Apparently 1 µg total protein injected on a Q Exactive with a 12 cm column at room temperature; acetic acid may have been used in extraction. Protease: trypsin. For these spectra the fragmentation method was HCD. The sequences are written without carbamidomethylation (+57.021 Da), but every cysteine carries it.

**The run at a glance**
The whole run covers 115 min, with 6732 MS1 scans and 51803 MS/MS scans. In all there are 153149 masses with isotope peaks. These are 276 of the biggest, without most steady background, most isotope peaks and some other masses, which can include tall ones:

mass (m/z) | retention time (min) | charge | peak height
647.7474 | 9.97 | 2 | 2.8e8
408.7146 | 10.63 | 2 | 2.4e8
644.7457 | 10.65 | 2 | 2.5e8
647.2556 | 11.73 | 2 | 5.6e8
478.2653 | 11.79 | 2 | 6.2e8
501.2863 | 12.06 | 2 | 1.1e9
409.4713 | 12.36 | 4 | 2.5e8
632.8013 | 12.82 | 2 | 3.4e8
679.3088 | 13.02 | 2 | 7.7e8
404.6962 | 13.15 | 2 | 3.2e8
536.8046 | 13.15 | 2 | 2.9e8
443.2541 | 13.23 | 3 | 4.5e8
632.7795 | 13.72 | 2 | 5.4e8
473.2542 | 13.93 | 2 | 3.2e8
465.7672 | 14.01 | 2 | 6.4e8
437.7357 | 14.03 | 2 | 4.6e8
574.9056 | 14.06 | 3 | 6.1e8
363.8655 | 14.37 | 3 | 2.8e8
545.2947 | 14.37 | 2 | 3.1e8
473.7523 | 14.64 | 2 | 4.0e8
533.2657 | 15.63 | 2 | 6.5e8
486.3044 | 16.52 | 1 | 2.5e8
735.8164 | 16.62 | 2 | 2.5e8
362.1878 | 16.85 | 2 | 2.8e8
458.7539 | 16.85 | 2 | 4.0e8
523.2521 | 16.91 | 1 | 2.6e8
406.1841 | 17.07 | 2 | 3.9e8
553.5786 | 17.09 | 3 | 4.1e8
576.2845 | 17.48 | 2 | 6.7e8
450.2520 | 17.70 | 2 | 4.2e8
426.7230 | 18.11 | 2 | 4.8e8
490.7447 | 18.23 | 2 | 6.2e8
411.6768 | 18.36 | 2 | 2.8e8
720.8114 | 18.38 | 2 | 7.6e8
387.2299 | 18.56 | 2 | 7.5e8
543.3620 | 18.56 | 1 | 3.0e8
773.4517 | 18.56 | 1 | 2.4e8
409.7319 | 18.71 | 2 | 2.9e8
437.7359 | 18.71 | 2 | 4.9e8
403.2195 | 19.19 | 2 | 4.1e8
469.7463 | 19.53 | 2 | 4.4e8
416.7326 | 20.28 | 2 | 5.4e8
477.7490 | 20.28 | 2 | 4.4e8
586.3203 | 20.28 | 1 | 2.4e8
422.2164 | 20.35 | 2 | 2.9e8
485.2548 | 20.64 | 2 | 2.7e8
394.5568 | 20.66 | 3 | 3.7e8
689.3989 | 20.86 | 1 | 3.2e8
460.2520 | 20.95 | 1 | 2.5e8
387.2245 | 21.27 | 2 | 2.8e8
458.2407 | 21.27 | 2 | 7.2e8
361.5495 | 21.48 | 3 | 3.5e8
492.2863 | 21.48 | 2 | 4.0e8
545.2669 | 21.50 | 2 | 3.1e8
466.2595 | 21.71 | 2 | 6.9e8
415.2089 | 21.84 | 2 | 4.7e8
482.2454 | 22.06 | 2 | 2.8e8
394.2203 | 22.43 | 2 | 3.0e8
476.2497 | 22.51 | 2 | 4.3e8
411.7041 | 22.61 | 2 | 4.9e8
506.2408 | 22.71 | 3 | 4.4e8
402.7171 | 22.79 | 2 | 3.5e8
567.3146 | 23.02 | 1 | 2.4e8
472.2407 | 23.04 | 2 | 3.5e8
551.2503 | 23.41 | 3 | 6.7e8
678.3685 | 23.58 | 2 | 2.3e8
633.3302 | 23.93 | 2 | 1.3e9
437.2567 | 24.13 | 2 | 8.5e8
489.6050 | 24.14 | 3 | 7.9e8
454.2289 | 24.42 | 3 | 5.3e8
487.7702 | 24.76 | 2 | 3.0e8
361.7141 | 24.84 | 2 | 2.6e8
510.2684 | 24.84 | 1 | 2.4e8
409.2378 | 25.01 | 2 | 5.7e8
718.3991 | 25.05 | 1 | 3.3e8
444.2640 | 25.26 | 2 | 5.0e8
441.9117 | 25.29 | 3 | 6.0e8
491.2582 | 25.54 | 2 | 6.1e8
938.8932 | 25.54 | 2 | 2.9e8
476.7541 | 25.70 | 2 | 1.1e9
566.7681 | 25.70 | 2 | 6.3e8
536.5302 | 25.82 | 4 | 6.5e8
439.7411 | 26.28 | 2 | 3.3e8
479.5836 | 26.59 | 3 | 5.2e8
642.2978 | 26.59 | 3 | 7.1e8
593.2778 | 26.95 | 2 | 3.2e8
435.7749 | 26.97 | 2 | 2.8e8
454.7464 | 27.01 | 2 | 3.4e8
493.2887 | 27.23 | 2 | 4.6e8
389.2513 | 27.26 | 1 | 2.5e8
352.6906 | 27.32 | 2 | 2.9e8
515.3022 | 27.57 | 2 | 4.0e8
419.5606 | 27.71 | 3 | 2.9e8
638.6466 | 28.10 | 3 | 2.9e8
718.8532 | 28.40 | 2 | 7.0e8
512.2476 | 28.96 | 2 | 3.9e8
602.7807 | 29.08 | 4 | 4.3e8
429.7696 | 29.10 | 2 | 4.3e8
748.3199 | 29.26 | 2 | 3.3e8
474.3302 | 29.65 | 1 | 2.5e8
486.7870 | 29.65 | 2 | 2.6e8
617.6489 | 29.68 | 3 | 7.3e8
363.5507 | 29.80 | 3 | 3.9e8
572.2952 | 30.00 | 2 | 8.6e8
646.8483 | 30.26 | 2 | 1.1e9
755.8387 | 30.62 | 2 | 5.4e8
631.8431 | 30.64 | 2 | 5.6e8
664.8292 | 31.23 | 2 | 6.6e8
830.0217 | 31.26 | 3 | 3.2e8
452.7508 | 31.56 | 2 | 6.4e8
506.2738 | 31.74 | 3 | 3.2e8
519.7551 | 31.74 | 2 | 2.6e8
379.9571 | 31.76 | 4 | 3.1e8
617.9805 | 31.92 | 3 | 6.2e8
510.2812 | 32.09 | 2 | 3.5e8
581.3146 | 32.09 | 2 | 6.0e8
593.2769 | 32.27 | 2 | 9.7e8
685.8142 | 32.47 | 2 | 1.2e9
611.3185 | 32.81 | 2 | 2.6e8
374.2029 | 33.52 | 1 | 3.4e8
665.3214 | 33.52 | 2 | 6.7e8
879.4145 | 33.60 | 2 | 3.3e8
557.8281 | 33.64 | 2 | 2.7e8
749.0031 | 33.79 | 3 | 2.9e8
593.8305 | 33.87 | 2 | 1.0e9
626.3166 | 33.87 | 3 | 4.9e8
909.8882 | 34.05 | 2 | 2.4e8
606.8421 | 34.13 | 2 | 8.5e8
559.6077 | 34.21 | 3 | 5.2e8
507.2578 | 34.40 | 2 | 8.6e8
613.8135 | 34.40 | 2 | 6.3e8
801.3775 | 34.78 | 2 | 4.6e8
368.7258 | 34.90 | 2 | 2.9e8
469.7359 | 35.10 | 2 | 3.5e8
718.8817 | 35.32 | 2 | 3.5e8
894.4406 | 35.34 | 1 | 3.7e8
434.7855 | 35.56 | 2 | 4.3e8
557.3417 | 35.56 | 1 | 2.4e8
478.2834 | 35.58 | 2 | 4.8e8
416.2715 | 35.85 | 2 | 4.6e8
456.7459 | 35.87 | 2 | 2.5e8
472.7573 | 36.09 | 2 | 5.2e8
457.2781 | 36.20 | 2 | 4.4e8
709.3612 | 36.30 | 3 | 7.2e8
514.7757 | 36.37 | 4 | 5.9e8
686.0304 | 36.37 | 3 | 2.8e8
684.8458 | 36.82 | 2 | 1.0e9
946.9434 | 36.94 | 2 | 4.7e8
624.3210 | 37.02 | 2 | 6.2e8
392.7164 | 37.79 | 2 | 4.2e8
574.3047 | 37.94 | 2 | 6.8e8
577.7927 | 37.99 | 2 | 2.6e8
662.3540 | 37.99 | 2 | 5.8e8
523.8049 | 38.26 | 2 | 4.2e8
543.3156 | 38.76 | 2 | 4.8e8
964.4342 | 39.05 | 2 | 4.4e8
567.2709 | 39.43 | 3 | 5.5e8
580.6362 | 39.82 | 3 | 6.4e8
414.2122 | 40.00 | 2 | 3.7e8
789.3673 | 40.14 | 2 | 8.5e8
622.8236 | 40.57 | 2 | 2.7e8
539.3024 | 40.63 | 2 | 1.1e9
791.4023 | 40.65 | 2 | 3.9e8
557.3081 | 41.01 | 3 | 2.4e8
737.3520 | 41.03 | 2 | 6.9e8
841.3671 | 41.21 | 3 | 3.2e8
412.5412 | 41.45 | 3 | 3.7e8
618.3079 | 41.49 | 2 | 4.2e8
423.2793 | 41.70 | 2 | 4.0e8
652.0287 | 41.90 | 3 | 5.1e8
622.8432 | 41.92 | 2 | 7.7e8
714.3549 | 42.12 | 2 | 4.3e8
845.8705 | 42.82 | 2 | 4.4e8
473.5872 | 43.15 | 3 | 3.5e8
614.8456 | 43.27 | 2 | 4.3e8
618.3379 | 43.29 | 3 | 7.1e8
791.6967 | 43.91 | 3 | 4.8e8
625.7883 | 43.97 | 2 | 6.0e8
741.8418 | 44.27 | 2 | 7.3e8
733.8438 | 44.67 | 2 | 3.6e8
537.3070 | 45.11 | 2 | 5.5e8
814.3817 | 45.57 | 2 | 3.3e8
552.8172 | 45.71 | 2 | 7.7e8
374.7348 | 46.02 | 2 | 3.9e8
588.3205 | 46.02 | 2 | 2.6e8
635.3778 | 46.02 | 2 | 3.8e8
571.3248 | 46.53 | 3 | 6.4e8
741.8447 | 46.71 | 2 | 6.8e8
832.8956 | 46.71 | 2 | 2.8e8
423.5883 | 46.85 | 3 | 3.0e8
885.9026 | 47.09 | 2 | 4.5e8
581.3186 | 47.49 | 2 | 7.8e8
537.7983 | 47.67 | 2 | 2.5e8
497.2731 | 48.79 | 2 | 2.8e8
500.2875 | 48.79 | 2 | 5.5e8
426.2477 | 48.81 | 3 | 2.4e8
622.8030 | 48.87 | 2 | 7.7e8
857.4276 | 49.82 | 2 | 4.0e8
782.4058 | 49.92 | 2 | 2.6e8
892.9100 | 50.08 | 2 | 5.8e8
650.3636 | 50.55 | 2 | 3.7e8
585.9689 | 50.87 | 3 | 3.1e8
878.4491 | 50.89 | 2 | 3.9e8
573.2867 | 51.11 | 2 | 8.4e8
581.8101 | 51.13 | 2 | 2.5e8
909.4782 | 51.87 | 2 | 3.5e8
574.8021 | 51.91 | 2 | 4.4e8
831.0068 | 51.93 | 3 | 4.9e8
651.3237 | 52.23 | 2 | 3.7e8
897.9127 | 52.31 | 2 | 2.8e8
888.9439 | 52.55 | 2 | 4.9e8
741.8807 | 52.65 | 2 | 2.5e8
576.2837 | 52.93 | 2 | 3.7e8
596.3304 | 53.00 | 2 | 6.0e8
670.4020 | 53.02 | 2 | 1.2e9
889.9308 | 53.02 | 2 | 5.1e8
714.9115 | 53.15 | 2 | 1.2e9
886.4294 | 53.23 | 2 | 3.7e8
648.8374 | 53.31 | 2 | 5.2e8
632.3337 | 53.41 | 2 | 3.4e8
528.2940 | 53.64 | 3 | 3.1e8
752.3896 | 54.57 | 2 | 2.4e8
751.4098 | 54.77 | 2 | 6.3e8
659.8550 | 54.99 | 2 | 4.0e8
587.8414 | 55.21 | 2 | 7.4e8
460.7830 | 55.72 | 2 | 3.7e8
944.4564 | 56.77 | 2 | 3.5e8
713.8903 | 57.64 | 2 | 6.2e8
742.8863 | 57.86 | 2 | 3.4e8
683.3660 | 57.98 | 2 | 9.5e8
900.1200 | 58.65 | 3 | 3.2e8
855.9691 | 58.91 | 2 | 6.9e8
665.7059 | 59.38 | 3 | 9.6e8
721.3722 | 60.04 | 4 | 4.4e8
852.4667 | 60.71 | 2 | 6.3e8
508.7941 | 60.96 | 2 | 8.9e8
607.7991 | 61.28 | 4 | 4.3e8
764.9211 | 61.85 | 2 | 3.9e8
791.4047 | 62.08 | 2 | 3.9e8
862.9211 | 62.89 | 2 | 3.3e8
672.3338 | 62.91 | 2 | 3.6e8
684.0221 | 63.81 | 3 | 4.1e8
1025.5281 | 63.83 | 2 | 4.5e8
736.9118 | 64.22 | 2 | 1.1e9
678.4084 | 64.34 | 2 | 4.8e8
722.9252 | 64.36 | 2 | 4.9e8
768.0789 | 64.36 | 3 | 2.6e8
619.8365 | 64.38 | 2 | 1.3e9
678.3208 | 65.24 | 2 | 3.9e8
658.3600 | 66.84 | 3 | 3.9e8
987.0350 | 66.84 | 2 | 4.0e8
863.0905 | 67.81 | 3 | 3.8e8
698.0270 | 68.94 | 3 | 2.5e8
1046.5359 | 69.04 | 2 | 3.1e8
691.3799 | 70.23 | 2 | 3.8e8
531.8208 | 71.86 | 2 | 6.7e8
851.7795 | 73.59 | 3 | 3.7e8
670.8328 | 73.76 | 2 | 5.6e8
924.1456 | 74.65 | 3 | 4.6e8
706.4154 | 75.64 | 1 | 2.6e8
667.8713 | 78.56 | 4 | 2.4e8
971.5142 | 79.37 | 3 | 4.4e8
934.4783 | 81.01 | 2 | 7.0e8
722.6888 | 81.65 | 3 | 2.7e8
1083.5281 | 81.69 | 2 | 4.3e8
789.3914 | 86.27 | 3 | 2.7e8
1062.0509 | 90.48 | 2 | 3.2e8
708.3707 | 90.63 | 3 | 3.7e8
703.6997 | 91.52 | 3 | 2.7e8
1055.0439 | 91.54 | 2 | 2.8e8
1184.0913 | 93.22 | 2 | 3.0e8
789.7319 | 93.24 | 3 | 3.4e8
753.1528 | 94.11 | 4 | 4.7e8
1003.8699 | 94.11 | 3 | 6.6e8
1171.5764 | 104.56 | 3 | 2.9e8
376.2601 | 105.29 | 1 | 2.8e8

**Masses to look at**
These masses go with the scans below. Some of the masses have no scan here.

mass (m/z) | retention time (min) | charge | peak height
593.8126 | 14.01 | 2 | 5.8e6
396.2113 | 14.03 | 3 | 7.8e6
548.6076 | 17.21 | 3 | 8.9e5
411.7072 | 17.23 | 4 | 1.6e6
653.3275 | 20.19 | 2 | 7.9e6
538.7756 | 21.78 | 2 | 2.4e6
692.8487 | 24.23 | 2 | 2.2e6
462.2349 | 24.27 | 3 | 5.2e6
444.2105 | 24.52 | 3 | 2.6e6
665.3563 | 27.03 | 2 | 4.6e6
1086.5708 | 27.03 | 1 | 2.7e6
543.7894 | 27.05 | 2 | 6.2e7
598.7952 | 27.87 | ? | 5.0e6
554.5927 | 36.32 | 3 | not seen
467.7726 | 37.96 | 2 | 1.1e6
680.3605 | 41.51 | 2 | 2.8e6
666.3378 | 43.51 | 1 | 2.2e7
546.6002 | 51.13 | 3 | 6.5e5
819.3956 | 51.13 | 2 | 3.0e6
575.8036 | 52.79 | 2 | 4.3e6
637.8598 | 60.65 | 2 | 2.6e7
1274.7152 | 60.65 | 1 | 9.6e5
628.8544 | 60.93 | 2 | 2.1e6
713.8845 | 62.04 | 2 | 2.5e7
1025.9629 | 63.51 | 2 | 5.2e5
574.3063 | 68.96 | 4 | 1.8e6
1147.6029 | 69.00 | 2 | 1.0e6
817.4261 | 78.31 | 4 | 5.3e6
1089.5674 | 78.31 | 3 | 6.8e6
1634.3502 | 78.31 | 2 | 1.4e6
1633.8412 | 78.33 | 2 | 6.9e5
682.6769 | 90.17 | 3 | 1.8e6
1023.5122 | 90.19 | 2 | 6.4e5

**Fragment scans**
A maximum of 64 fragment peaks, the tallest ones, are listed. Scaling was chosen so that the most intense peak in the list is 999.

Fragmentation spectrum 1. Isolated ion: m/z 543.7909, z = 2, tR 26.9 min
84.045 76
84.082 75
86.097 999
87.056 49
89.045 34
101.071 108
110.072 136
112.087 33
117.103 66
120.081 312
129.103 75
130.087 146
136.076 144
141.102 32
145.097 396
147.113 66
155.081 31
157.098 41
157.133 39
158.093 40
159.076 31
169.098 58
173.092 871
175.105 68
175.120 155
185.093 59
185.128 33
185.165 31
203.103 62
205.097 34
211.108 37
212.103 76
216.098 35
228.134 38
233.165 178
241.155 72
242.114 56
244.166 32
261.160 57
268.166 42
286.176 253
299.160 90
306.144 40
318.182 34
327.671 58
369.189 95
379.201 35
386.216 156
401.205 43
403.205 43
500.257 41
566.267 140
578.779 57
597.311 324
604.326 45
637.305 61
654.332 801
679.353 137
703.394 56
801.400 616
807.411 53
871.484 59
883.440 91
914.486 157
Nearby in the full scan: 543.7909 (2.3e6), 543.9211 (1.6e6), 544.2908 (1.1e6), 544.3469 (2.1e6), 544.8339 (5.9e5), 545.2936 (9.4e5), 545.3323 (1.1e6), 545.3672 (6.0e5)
Ions assigned:
y1 +R: 175.120
y3 +PN: 386.216
y4 +N: 500.257
y5 +P: 597.311
y5++: 299.160
y6 +G: 654.332
y6++: 327.671
y7 +F: 801.400
y7++: 401.205
y8 +L: 914.486
b2 +TA: 173.092
b3 +L: 286.176
y1-NH3: 158.093
y3-NH3: 369.189
y6-NH3: 637.305
b2-H2O: 155.081
b3-H2O: 268.166
a2: 145.097
int AL-CO: 157.133
int AL: 185.128
int FG: 205.097
int PN: 212.103
int LF-CO: 233.165
int LF: 261.160
int LFG: 318.182
imm L/I: 86.097
imm N: 87.056
imm R-NH3: 112.087
imm F: 120.081
Putative peptide: TALFGPNPNR
Match confidence: 99%

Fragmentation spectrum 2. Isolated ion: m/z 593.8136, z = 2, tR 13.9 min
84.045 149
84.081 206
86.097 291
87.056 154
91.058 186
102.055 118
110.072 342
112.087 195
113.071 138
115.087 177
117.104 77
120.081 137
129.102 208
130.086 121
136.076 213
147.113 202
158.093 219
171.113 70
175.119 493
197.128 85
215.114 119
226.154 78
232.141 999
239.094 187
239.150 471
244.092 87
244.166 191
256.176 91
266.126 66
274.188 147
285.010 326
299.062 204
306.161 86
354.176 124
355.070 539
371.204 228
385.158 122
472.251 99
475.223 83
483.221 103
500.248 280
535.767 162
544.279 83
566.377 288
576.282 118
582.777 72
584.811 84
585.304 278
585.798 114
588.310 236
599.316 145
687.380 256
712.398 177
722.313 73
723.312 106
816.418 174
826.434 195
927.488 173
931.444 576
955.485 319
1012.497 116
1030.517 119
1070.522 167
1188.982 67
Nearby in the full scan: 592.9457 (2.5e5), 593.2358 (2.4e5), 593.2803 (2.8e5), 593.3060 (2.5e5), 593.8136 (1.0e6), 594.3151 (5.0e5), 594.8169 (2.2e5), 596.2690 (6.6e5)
Ions assigned:
y1 +R: 175.119
y2 +G: 232.141
y4 +NE: 475.223
y5 +L: 588.310
y6 +V: 687.380
y7 +E: 816.418
y8 +D: 931.444
y9++ +R: 544.279
b2 +VR: 256.176
b3 +D: 371.204
b4 +E: 500.248
b5 +V: 599.316
b6 +L: 712.398
b7 +N: 826.434
b8 +E: 955.485
b9 +G: 1012.497
y1-NH3: 158.093
y2-NH3: 215.114
y9-NH3: 1070.522
y9-NH3++: 535.767
b2-NH3: 239.150
b3-NH3: 354.176
b4-NH3: 483.221
a4: 472.251
a8: 927.488
precursor-H2O++: 584.811
precursor-NH3++: 585.304
int NE: 244.092
imm E-H2O: 84.045
imm L/I: 86.097
imm N: 87.056
imm E: 102.055
imm R-NH3: 112.087
Putative peptide: VRDEVLNEGR
Match confidence: 99%

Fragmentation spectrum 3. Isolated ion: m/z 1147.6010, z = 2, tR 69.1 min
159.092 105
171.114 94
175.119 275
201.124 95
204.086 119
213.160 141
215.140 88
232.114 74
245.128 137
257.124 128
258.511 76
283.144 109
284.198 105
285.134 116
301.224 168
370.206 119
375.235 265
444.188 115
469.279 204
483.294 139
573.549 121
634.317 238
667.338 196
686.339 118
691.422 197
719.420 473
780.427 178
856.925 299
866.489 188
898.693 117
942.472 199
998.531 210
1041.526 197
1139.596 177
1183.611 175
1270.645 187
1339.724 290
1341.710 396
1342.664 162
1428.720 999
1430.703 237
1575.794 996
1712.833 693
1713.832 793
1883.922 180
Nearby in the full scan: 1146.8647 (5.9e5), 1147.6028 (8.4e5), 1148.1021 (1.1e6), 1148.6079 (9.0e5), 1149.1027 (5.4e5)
Ions assigned:
y1 +R: 175.119
y3 +TV: 375.235
y5 +YE: 667.338
y6 +L: 780.427
y8 +AF: 998.531
y10 +NA: 1183.611
y11 +S: 1270.645
y13 +SA: 1428.720
y14 +F: 1575.794
y15 +H: 1712.833
y15++: 856.925
y19++: 1041.526
b2 +VL: 213.160
b3 +A: 284.198
b5 +QG: 469.279
b7 +IH: 719.420
b8 +F: 866.489
a7: 691.422
int GI: 171.114
int TV: 201.124
int AQG: 257.124
int HF: 285.134
int LAQG: 370.206
y15 iso1: 1713.832
Putative peptide: VLAQGIHFSASNAAFLYETVR
Match confidence: 99%

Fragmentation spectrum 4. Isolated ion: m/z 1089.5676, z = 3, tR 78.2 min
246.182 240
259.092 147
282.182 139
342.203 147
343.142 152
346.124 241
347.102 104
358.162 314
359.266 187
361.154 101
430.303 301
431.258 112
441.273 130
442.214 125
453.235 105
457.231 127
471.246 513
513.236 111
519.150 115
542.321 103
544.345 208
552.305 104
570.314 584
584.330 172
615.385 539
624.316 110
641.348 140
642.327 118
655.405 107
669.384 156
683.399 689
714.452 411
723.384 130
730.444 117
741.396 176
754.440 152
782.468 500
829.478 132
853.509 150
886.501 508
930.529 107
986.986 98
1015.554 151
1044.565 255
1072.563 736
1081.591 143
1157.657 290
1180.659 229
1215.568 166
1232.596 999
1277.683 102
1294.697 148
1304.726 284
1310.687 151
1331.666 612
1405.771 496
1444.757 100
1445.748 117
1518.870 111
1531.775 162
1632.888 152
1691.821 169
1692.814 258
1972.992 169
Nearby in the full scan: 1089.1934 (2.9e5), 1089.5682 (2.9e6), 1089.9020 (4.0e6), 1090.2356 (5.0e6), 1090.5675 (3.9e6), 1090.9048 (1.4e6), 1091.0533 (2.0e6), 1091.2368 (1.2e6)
Ions assigned:
y2 +VK: 246.182
y3 +L: 359.266
y4 +A: 430.303
y6 +GQ: 615.385
y7 +V: 714.452
y8 +D: 829.478
y9 +G: 886.501
y11 +GE: 1072.563
y12 +C: 1232.596
y13 +V: 1331.666
y14 +L: 1444.757
y15 +S: 1531.775
y16 +C: 1691.821
y19 +PAL: 1972.992
b3 +LVE: 342.203
b4 +E: 471.246
b5 +V: 570.314
b6 +L: 683.399
b7 +V: 782.468
b8 +A: 853.509
b10 +NN: 1081.591
b11 +V: 1180.659
b12 +N: 1294.697
y12-NH3: 1215.568
b4-H2O: 453.235
b5-H2O: 552.305
b12-NH3: 1277.683
a5: 542.321
a6: 655.405
int EE: 259.092
int PAL: 282.182
int LCS-H2O: 343.142
int CGE: 347.102
int VEE: 358.162
int LCS: 361.154
int EVLV: 441.273
int PALC: 442.214
int VEEV: 457.231
int PALCSL: 642.327
y14 iso1: 1445.748
y16 iso1: 1692.814
Putative peptide: LVEEVLVANNVNPALCSLVCGEGDVGQALVK
Match confidence: 99%

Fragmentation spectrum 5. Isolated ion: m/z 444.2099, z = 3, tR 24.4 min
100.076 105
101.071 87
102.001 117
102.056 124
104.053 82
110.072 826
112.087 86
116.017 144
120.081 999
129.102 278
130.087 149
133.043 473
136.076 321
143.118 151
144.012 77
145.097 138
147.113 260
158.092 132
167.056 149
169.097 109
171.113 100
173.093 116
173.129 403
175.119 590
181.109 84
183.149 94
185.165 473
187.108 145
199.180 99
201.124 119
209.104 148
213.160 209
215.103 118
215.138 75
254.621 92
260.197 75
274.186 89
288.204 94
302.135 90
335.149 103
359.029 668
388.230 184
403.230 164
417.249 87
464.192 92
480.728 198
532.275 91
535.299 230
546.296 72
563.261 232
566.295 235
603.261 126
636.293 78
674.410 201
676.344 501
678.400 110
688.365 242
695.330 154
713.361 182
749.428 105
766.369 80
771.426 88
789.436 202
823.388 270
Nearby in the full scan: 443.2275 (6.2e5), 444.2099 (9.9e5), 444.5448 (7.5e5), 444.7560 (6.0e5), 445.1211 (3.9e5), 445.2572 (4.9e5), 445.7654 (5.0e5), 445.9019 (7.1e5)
Ions assigned:
y1 +R: 175.119
y2 +V: 274.186
y3 +N: 388.230
y4 +F: 535.299
y5 +C: 695.330
y6 +A: 766.369
y7 +G: 823.388
y8++ +H: 480.728
b4++: 254.621
b6 +GA: 636.293
y1-NH3: 158.092
a1: 133.043
imm H: 110.072
imm R-NH3: 112.087
imm F: 120.081
Putative peptide: CPLHGACFNVR
Match confidence: 99%

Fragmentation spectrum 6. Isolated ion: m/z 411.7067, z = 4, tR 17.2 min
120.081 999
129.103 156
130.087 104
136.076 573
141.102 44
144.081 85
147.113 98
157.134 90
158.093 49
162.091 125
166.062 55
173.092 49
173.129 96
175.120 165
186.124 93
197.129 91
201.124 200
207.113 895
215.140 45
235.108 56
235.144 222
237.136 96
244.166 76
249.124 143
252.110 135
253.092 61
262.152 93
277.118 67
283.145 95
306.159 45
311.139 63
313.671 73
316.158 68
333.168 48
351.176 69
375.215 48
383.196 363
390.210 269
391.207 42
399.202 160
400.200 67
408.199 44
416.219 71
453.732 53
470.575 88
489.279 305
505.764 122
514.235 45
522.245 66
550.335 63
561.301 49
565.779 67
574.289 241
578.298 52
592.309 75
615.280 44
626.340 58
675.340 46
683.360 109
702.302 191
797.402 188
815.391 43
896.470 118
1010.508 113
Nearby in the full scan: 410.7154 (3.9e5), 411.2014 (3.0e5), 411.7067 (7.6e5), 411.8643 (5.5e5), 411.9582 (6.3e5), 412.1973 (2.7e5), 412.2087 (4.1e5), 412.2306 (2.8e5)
Ions assigned:
y1 +R: 175.120
y2 +S: 262.152
y3 +Q: 390.210
y4 +V: 489.279
y5 +H: 626.340
y5++: 313.671
y6 +G: 683.360
y7 +N: 797.402
y7++: 399.202
y8 +V: 896.470
y9 +N: 1010.508
y9++: 505.764
y10++ +H: 574.289
y10+++: 383.196
y11+++ +V: 416.219
y12+++ +Y: 470.575
b2 +SF: 235.108
y1-NH3: 158.093
y10-NH3++: 565.779
a2: 207.113
int VH: 237.136
int HN: 252.110
int FY-CO: 283.145
int FY: 311.139
int VHN: 351.176
int YVH: 400.200
int VNGH: 408.199
imm F: 120.081
imm Y: 136.076
Putative peptide: SFYVHNVNGHVQSR
Match confidence: 99%

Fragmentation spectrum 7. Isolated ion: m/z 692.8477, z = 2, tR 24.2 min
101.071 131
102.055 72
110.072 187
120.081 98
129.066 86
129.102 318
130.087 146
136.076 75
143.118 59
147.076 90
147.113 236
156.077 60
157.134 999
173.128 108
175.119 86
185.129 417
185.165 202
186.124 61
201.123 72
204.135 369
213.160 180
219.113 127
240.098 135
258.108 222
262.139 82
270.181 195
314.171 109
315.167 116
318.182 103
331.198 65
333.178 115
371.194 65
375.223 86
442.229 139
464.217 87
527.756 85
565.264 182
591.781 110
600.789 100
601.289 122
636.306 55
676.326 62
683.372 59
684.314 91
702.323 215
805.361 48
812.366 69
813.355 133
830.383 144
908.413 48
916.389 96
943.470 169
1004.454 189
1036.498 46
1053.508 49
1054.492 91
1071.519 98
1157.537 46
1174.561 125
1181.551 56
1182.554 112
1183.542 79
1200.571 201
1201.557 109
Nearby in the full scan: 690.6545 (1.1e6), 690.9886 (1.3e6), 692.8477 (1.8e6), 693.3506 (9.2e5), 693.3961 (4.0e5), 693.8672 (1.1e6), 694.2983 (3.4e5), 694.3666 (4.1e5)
Ions assigned:
y1 +K: 147.113
y2 +G: 204.135
y3 +E: 333.178
y4 +M: 464.217
y5 +T: 565.264
y6 +H: 702.323
y7 +Q: 830.383
y8 +I: 943.470
y9 +Q: 1071.519
y10 +E: 1200.571
y10++: 600.789
b2 +AI: 185.129
b3 +E: 314.171
b4 +Q: 442.229
b6 +IQ: 683.372
b10: 1181.551
y1-H2O: 129.102
y1-NH3: 130.087
y2-H2O: 186.124
y3-H2O: 315.167
y6-H2O: 684.314
y7-H2O: 812.366
y7-NH3: 813.355
y9-H2O: 1053.508
y9-NH3: 1054.492
y9-NH3++: 527.756
y10-H2O: 1182.554
y10-NH3: 1183.542
y10-H2O++: 591.781
a2: 157.134
int EQ-H2O: 240.098
int EQ: 258.108
int IEQ: 371.194
imm Q: 101.071
imm E: 102.055
imm H: 110.072
y10++ iso1: 601.289
Putative peptide: AIEQIQHTMEGK
Match confidence: 99%

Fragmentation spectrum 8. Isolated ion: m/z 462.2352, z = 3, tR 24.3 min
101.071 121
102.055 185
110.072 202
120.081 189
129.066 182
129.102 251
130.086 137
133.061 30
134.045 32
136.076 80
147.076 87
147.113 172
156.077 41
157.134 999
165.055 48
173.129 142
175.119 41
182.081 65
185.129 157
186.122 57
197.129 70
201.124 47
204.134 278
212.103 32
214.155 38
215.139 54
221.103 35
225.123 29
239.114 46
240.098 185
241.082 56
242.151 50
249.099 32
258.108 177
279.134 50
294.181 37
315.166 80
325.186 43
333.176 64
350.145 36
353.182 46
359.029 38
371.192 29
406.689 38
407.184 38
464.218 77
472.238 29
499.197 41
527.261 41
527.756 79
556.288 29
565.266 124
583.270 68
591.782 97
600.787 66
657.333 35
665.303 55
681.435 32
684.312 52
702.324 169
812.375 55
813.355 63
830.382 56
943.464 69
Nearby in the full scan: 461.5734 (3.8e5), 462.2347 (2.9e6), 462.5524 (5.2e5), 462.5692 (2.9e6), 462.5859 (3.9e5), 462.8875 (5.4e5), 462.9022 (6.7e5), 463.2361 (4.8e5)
The same neutral mass as scan 7, at another charge and at about the same time. The peaks in common include scan 7's y2, y3, y4, y5, y6, y7, y8 and y10++.
Ions assigned:
y1 +K: 147.113
y2 +G: 204.134
y3 +E: 333.176
y4 +M: 464.218
y5 +T: 565.266
y6 +H: 702.324
y7 +Q: 830.382
y8 +I: 943.464
y8++: 472.238
y10++ +EQ: 600.787
y11++ +I: 657.333
b2 +AI: 185.129
y1-H2O: 129.102
y1-NH3: 130.086
y2-H2O: 186.122
y3-H2O: 315.166
y6-H2O: 684.312
y7-H2O: 812.375
y7-NH3: 813.355
y7-H2O++: 406.689
y7-NH3++: 407.184
y9-H2O++: 527.261
y9-NH3++: 527.756
y10-H2O++: 591.782
a2: 157.134
int QI-CO: 214.155
int HT-H2O: 221.103
int HT: 239.114
int EQ-H2O: 240.098
int QI: 242.151
int EQ: 258.108
int IEQ-H2O: 353.182
int IEQ: 371.192
int HTME: 499.197
imm Q: 101.071
imm E: 102.055
imm H: 110.072
Putative peptide: AIEQIQHTMEGK
Match confidence: 99%

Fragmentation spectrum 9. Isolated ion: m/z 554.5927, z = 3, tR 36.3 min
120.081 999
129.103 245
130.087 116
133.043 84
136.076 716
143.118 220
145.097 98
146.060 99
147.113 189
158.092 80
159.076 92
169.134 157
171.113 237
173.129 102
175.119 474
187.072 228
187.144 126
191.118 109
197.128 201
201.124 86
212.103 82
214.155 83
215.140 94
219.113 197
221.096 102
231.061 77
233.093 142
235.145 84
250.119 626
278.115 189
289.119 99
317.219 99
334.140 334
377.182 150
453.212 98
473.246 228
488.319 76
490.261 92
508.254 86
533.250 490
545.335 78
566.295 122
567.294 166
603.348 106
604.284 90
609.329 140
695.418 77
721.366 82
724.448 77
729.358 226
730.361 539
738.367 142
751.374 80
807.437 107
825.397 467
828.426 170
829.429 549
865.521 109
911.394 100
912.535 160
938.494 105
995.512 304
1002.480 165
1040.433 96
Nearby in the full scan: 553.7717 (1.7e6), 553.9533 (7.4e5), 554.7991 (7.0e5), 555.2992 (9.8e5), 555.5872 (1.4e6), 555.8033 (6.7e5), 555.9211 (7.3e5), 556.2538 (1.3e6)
Ions assigned:
y1 +R: 175.119
y4 +PCT: 533.250
y5 +A: 604.284
y7 +CF: 911.394
y8 +E: 1040.433
b2 +IG: 171.113
b5 +EAH: 508.254
y1-NH3: 158.092
a2: 143.118
imm F: 120.081
imm C(cam): 133.043
Putative peptide: IGEAHLECFAPCTR picked at isotope +1
Match confidence: 99%

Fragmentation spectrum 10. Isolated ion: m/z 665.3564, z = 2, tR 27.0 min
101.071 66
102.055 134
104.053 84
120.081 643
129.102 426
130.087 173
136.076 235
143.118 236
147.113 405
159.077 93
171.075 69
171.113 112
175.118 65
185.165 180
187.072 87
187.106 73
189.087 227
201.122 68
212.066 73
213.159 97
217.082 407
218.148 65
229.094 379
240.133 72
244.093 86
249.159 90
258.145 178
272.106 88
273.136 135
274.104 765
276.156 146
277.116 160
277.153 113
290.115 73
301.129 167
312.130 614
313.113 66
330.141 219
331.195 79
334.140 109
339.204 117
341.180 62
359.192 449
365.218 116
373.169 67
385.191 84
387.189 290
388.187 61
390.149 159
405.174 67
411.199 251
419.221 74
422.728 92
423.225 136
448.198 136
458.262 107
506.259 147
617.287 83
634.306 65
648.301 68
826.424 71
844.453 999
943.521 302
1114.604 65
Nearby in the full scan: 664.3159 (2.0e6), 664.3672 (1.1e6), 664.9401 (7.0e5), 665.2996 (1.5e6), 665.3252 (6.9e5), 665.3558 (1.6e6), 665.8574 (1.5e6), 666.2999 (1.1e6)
Ions assigned:
y1 +K: 147.113
y4 +GTN: 419.221
y5 +S: 506.259
y8 +PLQ: 844.453
y8++: 422.728
y9 +V: 943.521
b2 +SE: 217.082
b3 +G: 274.104
b4 +I: 387.189
y1-H2O: 129.102
y1-NH3: 130.087
y6-NH3: 617.287
a2: 189.087
a4: 359.192
int PLQ: 339.204
imm Q: 101.071
imm E: 102.055
Putative peptide: SEGIVPLQSGTNK
Match confidence: 99%

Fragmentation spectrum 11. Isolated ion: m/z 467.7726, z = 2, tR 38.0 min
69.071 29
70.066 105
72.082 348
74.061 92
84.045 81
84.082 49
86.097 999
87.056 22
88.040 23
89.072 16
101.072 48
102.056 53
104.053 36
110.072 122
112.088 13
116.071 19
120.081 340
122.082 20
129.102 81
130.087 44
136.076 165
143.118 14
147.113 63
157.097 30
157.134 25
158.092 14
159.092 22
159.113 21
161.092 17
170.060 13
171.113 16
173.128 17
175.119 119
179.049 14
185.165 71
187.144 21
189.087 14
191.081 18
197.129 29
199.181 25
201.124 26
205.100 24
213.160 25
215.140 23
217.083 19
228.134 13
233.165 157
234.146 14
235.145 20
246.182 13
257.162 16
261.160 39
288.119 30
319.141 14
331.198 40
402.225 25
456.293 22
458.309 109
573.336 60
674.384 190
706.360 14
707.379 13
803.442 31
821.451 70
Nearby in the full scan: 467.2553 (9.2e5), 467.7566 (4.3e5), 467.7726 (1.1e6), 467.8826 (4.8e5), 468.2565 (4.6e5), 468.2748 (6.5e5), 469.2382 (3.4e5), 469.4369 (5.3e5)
Ions assigned:
y1 +R: 175.119
y4 +AIV: 458.309
y5 +D: 573.336
y6 +T: 674.384
y7 +F: 821.451
b2 +IF: 261.160
y1-NH3: 158.092
y2-NH3: 257.162
y7-H2O: 803.442
y7-H2O++: 402.225
a2: 233.165
int IV-CO: 185.165
int TD-CO: 189.087
int IV: 213.160
int TD: 217.083
int TDA: 288.119
imm V: 72.082
imm T: 74.061
imm L/I: 86.097
imm D: 88.040
imm R-NH3: 112.088
imm F: 120.081
Putative peptide: IFTDAIVR
Match confidence: 99%

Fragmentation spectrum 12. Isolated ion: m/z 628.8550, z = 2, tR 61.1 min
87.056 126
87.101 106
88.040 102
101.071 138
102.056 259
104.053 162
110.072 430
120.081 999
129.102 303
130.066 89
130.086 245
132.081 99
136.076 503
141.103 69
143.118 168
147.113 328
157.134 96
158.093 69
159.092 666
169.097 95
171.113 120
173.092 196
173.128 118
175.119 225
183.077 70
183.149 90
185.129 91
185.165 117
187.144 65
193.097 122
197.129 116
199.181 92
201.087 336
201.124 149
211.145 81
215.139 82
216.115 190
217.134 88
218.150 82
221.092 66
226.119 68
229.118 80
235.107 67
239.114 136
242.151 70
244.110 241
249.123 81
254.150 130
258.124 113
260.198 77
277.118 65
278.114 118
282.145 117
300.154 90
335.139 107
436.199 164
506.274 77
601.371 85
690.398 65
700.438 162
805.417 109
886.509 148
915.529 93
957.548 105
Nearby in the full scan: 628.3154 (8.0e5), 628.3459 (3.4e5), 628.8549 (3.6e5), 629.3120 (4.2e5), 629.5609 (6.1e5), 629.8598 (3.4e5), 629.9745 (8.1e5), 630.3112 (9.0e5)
Ions assigned:
y1 +K: 147.113
y2 +L: 260.198
y5 +NNL: 601.371
y6 +V: 700.438
y7 +W: 886.509
y8 +A: 957.548
b2 +EA: 201.087
b3 +V: 300.154
y1-H2O: 129.102
y1-NH3: 130.086
b2-H2O: 183.077
b3-H2O: 282.145
a1: 102.056
a2: 173.092
int AVA: 242.151
imm N: 87.056
imm W: 159.092
Putative peptide: EAVAWVNNLLK
Match confidence: 99%

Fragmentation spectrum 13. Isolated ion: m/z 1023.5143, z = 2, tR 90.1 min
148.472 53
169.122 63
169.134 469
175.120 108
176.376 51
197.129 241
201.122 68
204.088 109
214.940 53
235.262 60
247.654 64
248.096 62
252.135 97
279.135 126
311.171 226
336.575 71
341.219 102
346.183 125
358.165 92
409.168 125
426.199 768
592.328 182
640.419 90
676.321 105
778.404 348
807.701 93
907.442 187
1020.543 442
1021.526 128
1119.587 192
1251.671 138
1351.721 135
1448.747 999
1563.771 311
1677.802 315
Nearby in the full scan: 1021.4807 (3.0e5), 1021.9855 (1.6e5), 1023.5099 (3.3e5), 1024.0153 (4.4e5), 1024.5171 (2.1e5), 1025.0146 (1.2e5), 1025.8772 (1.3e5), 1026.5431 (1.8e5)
Ions assigned:
y1 +R: 175.120
y3 +NG: 346.183
y5 +FV: 592.328
y6 +W: 778.404
y7 +E: 907.442
y8 +I: 1020.543
y9 +V: 1119.587
y12 +PTM: 1448.747
y13 +D: 1563.771
y14 +N: 1677.802
b3-H2O: 252.135
int PV-CO: 169.134
int PV: 197.129
int PVN: 311.171
int PVND: 426.199
Putative peptide: ATPVNDPTMVIEWFVNGR
Match confidence: 99%

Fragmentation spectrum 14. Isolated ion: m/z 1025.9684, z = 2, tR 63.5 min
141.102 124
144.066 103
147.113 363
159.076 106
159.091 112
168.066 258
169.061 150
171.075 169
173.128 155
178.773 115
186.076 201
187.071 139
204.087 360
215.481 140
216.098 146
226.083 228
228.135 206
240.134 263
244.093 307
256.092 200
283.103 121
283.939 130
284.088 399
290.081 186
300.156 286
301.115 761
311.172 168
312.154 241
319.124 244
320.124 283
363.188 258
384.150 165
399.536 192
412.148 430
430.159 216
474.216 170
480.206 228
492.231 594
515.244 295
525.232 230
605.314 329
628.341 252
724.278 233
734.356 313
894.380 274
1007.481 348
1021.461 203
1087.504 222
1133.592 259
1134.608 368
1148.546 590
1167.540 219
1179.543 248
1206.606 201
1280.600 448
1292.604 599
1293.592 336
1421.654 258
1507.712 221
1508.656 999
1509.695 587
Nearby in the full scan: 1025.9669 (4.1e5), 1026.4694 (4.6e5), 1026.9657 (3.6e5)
Ions assigned:
y1 +K: 147.113
y3 +TD: 363.188
y4 +E: 492.231
y5 +I: 605.314
y6 +E: 734.356
y7 +C: 894.380
y8 +L: 1007.481
y11 +GDL: 1292.604
y12 +E: 1421.654
y13 +S: 1508.656
b2 +EG: 187.071
b4 +DQ: 430.159
y4-H2O: 474.216
b2-H2O: 169.061
b3-H2O: 284.088
b4-H2O: 412.148
b5-H2O: 525.232
a2: 159.076
int GDQ: 301.115
Putative peptide: EGDQLSEGDLLCEIETDK
Match confidence: 90%

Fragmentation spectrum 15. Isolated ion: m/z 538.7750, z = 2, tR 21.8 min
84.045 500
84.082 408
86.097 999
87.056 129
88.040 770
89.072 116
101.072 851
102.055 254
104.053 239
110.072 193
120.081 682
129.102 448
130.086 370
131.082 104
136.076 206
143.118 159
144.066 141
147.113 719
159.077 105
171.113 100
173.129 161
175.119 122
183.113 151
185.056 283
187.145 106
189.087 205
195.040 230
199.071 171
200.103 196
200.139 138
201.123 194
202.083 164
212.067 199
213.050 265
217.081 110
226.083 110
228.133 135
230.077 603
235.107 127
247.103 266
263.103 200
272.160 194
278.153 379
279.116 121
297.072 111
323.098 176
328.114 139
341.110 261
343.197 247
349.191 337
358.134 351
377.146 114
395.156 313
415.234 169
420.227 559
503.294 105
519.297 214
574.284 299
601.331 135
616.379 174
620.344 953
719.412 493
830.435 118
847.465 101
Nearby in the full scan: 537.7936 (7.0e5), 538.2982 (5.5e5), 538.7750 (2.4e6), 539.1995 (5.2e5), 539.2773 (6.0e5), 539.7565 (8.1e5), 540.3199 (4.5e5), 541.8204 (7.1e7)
Ions assigned:
y1 +K: 147.113
y2 +M: 278.153
y3 +A: 349.191
y4 +A: 420.227
y5 +V: 519.297
y6 +T: 620.344
y7 +V: 719.412
y8 +Q: 847.465
b2 +DN: 230.077
b3 +Q: 358.134
y1-H2O: 129.102
y1-NH3: 130.086
y8-H2O++: 415.234
b2-H2O: 212.067
b2-NH3: 213.050
b3-NH3: 341.110
a1: 88.040
a2: 202.083
int VA-CO: 143.118
int VA: 171.113
int VT-CO: 173.129
int VT-H2O: 183.113
int QV-CO: 200.139
int VT: 201.123
int QV: 228.133
int TVA: 272.160
int TVAA: 343.197
imm Q-NH3: 84.045
imm K-NH3: 84.082
imm N: 87.056
imm Q: 101.072
imm M: 104.053
Putative peptide: DNQVTVAAMK
Match confidence: 99%

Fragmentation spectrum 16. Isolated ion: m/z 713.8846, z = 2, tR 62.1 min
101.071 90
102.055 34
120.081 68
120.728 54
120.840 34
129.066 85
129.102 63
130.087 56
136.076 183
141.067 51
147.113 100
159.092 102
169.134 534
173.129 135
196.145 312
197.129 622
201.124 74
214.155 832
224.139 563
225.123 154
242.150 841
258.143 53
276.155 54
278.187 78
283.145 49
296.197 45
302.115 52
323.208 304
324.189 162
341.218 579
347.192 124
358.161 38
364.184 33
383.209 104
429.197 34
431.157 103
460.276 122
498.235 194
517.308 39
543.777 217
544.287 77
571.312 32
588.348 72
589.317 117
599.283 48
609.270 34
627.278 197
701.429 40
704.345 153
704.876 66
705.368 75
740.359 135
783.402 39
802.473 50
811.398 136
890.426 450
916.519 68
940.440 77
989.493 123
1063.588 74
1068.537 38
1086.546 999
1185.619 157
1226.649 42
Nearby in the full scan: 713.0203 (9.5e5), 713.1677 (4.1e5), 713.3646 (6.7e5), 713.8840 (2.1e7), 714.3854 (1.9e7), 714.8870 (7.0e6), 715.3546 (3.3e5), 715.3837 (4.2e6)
Ions assigned:
y1 +K: 147.113
y2 +E: 276.155
y3 +A: 347.192
y4 +L: 460.276
y5 +E: 589.317
y6 +D: 704.345
y7 +W: 890.426
y8 +V: 989.493
y9 +P: 1086.546
y9++: 543.777
y10 +V: 1185.619
b2 +QL: 242.150
b3 +V: 341.218
y1-H2O: 129.102
y1-NH3: 130.087
y2-H2O: 258.143
y5-H2O: 571.312
y9-H2O: 1068.537
b2-H2O: 224.139
b2-NH3: 225.123
b3-H2O: 323.208
b3-NH3: 324.189
a1: 101.071
a2: 214.155
precursor-H2O++: 704.876
precursor-NH3++: 705.368
int VP-CO: 169.134
int VP: 197.129
int VPV: 296.197
int WD: 302.115
int DEL: 358.161
int PVW: 383.209
int DELA: 429.197
int WDE: 431.157
int PVWD: 498.235
int PVWDE: 627.278
int PVWDEL: 740.359
imm E: 102.055
imm W: 159.092
Putative peptide: QLVPVWDELAEK
Match confidence: 99%
Likely interfering peptide: SIYFNTLALAGTR/2 at m/z 713.89, with b2 201.124, b3 364.184, y5 517.308, y6 588.348, y7 701.429, y8 802.473, y9 916.519, y10 1063.588, y11 1226.649

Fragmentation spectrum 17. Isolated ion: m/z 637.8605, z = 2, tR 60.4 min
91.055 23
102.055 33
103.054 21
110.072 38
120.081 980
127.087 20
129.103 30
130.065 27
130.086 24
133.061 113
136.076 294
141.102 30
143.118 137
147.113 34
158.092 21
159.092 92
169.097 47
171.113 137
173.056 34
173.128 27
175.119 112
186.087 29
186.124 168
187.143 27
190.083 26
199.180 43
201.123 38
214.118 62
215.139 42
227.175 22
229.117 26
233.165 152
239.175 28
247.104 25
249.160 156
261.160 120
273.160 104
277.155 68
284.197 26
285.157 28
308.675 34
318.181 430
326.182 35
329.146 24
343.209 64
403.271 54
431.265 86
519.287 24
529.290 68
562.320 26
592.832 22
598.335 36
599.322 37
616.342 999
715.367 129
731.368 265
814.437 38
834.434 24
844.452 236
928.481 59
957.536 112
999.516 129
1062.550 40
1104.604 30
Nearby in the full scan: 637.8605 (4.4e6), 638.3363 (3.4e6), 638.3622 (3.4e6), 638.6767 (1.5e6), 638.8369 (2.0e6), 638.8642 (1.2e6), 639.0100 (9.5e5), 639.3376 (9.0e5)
Ions assigned:
y1 +R: 175.119
y5: 519.287
y6 +P: 616.342
y6++: 308.675
y7 +D: 731.368
y8 +I: 844.452
y9 +L: 957.536
y10 +F: 1104.604
b2 +GL: 171.113
b3 +F: 318.181
b4 +L: 431.265
y1-NH3: 158.092
y6-H2O: 598.335
a2: 143.118
a4: 403.271
int TV-CO: 173.128
int LI-CO: 199.180
int TV: 201.123
int LI: 227.175
int ID: 229.117
int LF-CO: 233.165
int LF: 261.160
imm F: 120.081
Putative peptide: GLFLIDPSGTVR
Match confidence: 99%

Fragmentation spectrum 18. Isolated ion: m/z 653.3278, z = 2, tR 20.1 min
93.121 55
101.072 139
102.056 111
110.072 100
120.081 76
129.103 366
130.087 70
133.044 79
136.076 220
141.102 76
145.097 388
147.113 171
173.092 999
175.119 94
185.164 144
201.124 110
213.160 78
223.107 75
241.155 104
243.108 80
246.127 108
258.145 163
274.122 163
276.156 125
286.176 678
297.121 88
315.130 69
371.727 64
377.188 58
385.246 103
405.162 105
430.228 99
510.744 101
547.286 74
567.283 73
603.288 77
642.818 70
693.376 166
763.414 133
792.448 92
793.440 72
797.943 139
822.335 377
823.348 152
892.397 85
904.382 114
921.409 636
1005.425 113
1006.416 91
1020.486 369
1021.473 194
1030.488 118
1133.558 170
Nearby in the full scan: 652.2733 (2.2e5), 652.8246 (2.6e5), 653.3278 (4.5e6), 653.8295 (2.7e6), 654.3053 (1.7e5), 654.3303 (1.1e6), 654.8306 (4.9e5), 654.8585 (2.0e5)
Ions assigned:
y1 +K: 147.113
y2 +E: 276.156
y4 +RD: 547.286
y6 +CD: 822.335
y7 +V: 921.409
y8 +V: 1020.486
y8++: 510.744
y9 +L: 1133.558
y9++: 567.283
b2 +TA: 173.092
b3 +L: 286.176
b4 +V: 385.246
b9: 1030.488
y1-H2O: 129.103
y1-NH3: 130.087
y2-H2O: 258.145
y7-NH3: 904.382
a2: 145.097
int LV-CO: 185.164
int LV: 213.160
imm E: 102.056
imm C(cam): 133.044
Putative peptide: TALVVCDRDEK
Match confidence: 99%

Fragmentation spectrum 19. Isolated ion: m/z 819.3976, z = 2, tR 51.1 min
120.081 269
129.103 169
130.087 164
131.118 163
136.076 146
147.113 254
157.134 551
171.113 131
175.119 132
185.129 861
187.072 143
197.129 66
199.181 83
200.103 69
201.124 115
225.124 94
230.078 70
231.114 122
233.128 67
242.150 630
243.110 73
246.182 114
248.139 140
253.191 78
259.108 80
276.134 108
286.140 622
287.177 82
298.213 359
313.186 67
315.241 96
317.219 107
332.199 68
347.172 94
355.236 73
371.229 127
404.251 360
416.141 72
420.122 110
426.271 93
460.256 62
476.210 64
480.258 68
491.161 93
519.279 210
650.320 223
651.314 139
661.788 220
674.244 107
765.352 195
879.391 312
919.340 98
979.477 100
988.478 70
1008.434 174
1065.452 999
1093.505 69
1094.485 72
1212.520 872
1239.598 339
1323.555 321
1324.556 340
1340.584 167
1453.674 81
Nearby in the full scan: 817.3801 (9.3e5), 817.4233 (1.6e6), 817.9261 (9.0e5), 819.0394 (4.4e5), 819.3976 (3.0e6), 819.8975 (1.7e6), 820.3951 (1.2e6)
Ions assigned:
y1 +K: 147.113
y2 +V: 246.182
y3 +A: 317.219
y4 +S: 404.251
y5 +D: 519.279
y6 +M: 650.320
y7 +D: 765.352
y8 +N: 879.391
y9 +E: 1008.434
y10 +G: 1065.452
y11 +F: 1212.520
y12 +Q: 1340.584
y13 +I: 1453.674
b2 +AL: 185.129
b3 +I: 298.213
b4 +Q: 426.271
b9: 988.478
y1-H2O: 129.103
y1-NH3: 130.087
y12-NH3: 1323.555
y12-H2O++: 661.788
a2: 157.134
int AV: 171.113
int GE: 187.072
int ND: 230.078
int IQ: 242.150
int QF-CO: 248.139
int QF: 276.134
int LIQ: 355.236
int GEND: 416.141
imm F: 120.081
y12-NH3 iso1: 1324.556
Putative peptide: ALIQFGENDMDSAVK
Match confidence: 99%

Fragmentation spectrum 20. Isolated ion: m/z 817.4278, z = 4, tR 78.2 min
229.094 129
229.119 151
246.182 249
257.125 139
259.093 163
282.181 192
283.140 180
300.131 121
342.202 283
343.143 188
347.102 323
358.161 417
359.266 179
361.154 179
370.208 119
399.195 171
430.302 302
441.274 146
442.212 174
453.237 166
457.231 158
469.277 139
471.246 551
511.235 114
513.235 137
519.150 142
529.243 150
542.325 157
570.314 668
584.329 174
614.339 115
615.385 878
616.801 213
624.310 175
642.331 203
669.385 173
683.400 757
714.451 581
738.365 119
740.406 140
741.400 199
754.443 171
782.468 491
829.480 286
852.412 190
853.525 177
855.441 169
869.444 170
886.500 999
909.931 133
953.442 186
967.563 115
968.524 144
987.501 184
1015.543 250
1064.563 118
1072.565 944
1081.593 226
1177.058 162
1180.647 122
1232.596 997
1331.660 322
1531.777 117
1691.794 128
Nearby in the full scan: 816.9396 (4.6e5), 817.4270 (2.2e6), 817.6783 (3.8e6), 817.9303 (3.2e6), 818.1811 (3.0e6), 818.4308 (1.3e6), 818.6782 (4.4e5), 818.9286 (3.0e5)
The same neutral mass as scan 4, in a different charge state and at about the same time. Shared peaks include scan 4's y6, y7, y8, y9, y11, y12, y13 and y15.
Ions assigned:
y2 +VK: 246.182
y3 +L: 359.266
y4 +A: 430.302
y6 +GQ: 615.385
y7 +V: 714.451
y8 +D: 829.480
y9 +G: 886.500
y10 +E: 1015.543
y11 +G: 1072.565
y12 +C: 1232.596
y12++: 616.801
y13 +V: 1331.660
y15 +SL: 1531.777
b3 +LVE: 342.202
b4 +E: 471.246
b5 +V: 570.314
b6 +L: 683.400
b7 +V: 782.468
b10 +ANN: 1081.593
b4-H2O: 453.237
b10-NH3: 1064.563
int NN: 229.094
int VE: 229.119
int GQA: 257.125
int EE: 259.093
int PAL: 282.181
int NPA: 283.140
int ANN: 300.131
int LCS-H2O: 343.143
int CGE: 347.102
int VEE: 358.161
int LCS: 361.154
int GQAL: 370.208
int EVLV: 441.274
int PALC: 442.212
int VEEV: 457.231
int PALCS: 529.243
int PALCSL: 642.331
Putative peptide: LVEEVLVANNVNPALCSLVCGEGDVGQALVK
Match confidence: 99%

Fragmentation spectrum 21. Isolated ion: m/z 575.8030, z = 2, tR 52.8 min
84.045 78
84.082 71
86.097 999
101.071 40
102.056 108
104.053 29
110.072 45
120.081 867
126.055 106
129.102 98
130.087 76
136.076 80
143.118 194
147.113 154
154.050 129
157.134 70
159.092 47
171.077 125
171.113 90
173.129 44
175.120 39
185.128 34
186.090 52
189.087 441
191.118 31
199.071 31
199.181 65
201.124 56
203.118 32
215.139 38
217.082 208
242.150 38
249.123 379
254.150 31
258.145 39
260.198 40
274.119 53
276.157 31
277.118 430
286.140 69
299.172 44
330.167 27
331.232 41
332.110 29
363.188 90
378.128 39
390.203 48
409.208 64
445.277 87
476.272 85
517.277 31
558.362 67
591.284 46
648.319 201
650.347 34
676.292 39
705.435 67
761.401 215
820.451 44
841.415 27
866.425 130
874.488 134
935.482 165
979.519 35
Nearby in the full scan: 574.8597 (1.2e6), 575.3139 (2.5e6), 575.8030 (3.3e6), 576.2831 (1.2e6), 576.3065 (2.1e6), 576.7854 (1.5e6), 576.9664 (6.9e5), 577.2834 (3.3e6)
Ions assigned:
y1 +K: 147.113
y2 +E: 276.157
y3 +S: 363.188
y4 +L: 476.272
y6 +GD: 648.319
y7 +L: 761.401
y8 +I: 874.488
b2 +FE: 277.118
b3 +I: 390.203
y1-H2O: 129.102
y1-NH3: 130.087
y2-H2O: 258.145
a2: 249.123
int LG-CO: 143.118
int LG: 171.113
int LS-CO: 173.129
int LS: 201.124
int LGD: 286.140
int LSE: 330.167
imm E-H2O: 84.045
imm K-NH3: 84.082
imm L/I: 86.097
imm E: 102.056
imm F: 120.081
Putative peptide: FEILGDLSEK
Match confidence: 99%
Likely interfering peptide: SEDDFLNALK/2 at m/z 576.28, with b2 217.082, y2 260.198, y3 331.232, b3 332.110, y4 445.277, y5 558.362, y7 820.451, y8 935.482

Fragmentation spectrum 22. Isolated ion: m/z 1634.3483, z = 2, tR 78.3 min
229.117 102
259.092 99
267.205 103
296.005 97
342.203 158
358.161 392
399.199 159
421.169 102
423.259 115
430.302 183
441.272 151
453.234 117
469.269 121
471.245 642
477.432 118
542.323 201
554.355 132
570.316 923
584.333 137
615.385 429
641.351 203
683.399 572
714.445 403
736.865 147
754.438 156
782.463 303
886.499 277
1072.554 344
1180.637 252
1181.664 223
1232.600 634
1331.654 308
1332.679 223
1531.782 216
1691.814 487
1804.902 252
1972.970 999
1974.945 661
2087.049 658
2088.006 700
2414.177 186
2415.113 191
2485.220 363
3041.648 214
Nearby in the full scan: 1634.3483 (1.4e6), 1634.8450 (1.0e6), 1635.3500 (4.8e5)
Ions assigned:
y4: 430.302
y6 +GQ: 615.385
y7 +V: 714.445
y9 +GD: 886.499
y11 +GE: 1072.554
y12 +C: 1232.600
y13 +V: 1331.654
y15 +SL: 1531.782
y16 +C: 1691.814
y17 +L: 1804.902
y19 +PA: 1972.970
y20 +N: 2087.049
y23 +NNV: 2414.177
y24 +A: 2485.220
b3 +LVE: 342.203
b4 +E: 471.245
b5 +V: 570.316
b6 +L: 683.399
b7 +V: 782.463
b11: 1180.637
b4-H2O: 453.234
int VE: 229.117
int EE: 259.092
int VEE: 358.161
int VANN: 399.199
int EVLV: 441.272
Putative peptide: LVEEVLVANNVNPALCSLVCGEGDVGQALVK picked at isotope +1
Match confidence: 99%

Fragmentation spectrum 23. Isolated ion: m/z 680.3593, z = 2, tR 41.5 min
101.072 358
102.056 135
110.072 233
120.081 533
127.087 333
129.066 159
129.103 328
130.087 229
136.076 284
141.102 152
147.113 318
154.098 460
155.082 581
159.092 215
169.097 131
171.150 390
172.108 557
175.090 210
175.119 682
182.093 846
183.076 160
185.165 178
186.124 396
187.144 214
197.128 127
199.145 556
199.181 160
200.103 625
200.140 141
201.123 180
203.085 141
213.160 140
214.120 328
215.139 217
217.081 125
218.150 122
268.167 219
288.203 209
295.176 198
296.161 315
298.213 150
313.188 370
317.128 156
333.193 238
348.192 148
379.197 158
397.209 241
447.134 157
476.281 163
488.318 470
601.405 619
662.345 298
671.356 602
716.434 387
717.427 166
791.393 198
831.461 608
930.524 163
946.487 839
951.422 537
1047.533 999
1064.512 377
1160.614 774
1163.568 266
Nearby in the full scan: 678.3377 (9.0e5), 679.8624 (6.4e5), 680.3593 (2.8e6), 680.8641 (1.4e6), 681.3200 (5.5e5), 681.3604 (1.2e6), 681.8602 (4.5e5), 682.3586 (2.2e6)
Ions assigned:
y1 +R: 175.119
y2 +I: 288.203
y4 +TV: 488.318
y5 +I: 601.405
y6 +D: 716.434
y7 +D: 831.461
y8 +D: 946.487
y9 +T: 1047.533
y10 +L: 1160.614
b2 +QA: 200.103
b3 +L: 313.188
b2-H2O: 182.093
b2-NH3: 183.076
b3-H2O: 295.176
b3-NH3: 296.161
b4-NH3: 397.209
a1: 101.072
a2: 172.108
precursor-H2O++: 671.356
int VI-CO: 185.165
int LT-CO: 187.144
int LT-H2O: 197.128
int TV: 201.123
int VI: 213.160
int LT: 215.139
int TD: 217.081
int TDDD: 447.134
Putative peptide: QALTDDDITVIR
Match confidence: 99%

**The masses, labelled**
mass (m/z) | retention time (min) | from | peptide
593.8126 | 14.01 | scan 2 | VRDEVLNEGR
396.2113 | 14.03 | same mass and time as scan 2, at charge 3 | VRDEVLNEGR
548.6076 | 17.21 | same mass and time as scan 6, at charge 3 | SFYVHNVNGHVQSR
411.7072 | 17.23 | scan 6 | SFYVHNVNGHVQSR
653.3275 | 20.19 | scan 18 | TALVVCDRDEK
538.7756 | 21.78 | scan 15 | DNQVTVAAMK
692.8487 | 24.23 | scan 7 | AIEQIQHTMEGK
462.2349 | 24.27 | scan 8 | AIEQIQHTMEGK
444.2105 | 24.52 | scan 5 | CPLHGACFNVR
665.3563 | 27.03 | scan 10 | SEGIVPLQSGTNK
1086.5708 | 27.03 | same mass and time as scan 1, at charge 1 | TALFGPNPNR
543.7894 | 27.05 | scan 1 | TALFGPNPNR
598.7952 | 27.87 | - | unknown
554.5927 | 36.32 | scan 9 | IGEAHLECFAPCTR picked at isotope +1
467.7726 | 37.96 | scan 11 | IFTDAIVR
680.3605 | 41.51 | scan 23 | QALTDDDITVIR
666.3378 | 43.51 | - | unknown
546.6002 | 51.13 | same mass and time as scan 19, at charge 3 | ALIQFGENDMDSAVK
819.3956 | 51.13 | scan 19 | ALIQFGENDMDSAVK
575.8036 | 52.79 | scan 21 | FEILGDLSEK
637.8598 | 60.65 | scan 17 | GLFLIDPSGTVR
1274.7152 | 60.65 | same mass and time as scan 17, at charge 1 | GLFLIDPSGTVR
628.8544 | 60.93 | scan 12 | EAVAWVNNLLK
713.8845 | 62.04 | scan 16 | QLVPVWDELAEK
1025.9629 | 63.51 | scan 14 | EGDQLSEGDLLCEIETDK
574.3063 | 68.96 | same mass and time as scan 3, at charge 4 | VLAQGIHFSASNAAFLYETVR
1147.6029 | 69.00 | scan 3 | VLAQGIHFSASNAAFLYETVR
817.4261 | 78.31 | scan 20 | LVEEVLVANNVNPALCSLVCGEGDVGQALVK
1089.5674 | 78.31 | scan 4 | LVEEVLVANNVNPALCSLVCGEGDVGQALVK
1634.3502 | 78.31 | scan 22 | LVEEVLVANNVNPALCSLVCGEGDVGQALVK picked at isotope +1
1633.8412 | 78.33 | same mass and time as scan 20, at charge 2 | LVEEVLVANNVNPALCSLVCGEGDVGQALVK
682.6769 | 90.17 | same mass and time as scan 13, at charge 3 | ATPVNDPTMVIEWFVNGR
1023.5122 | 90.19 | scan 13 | ATPVNDPTMVIEWFVNGR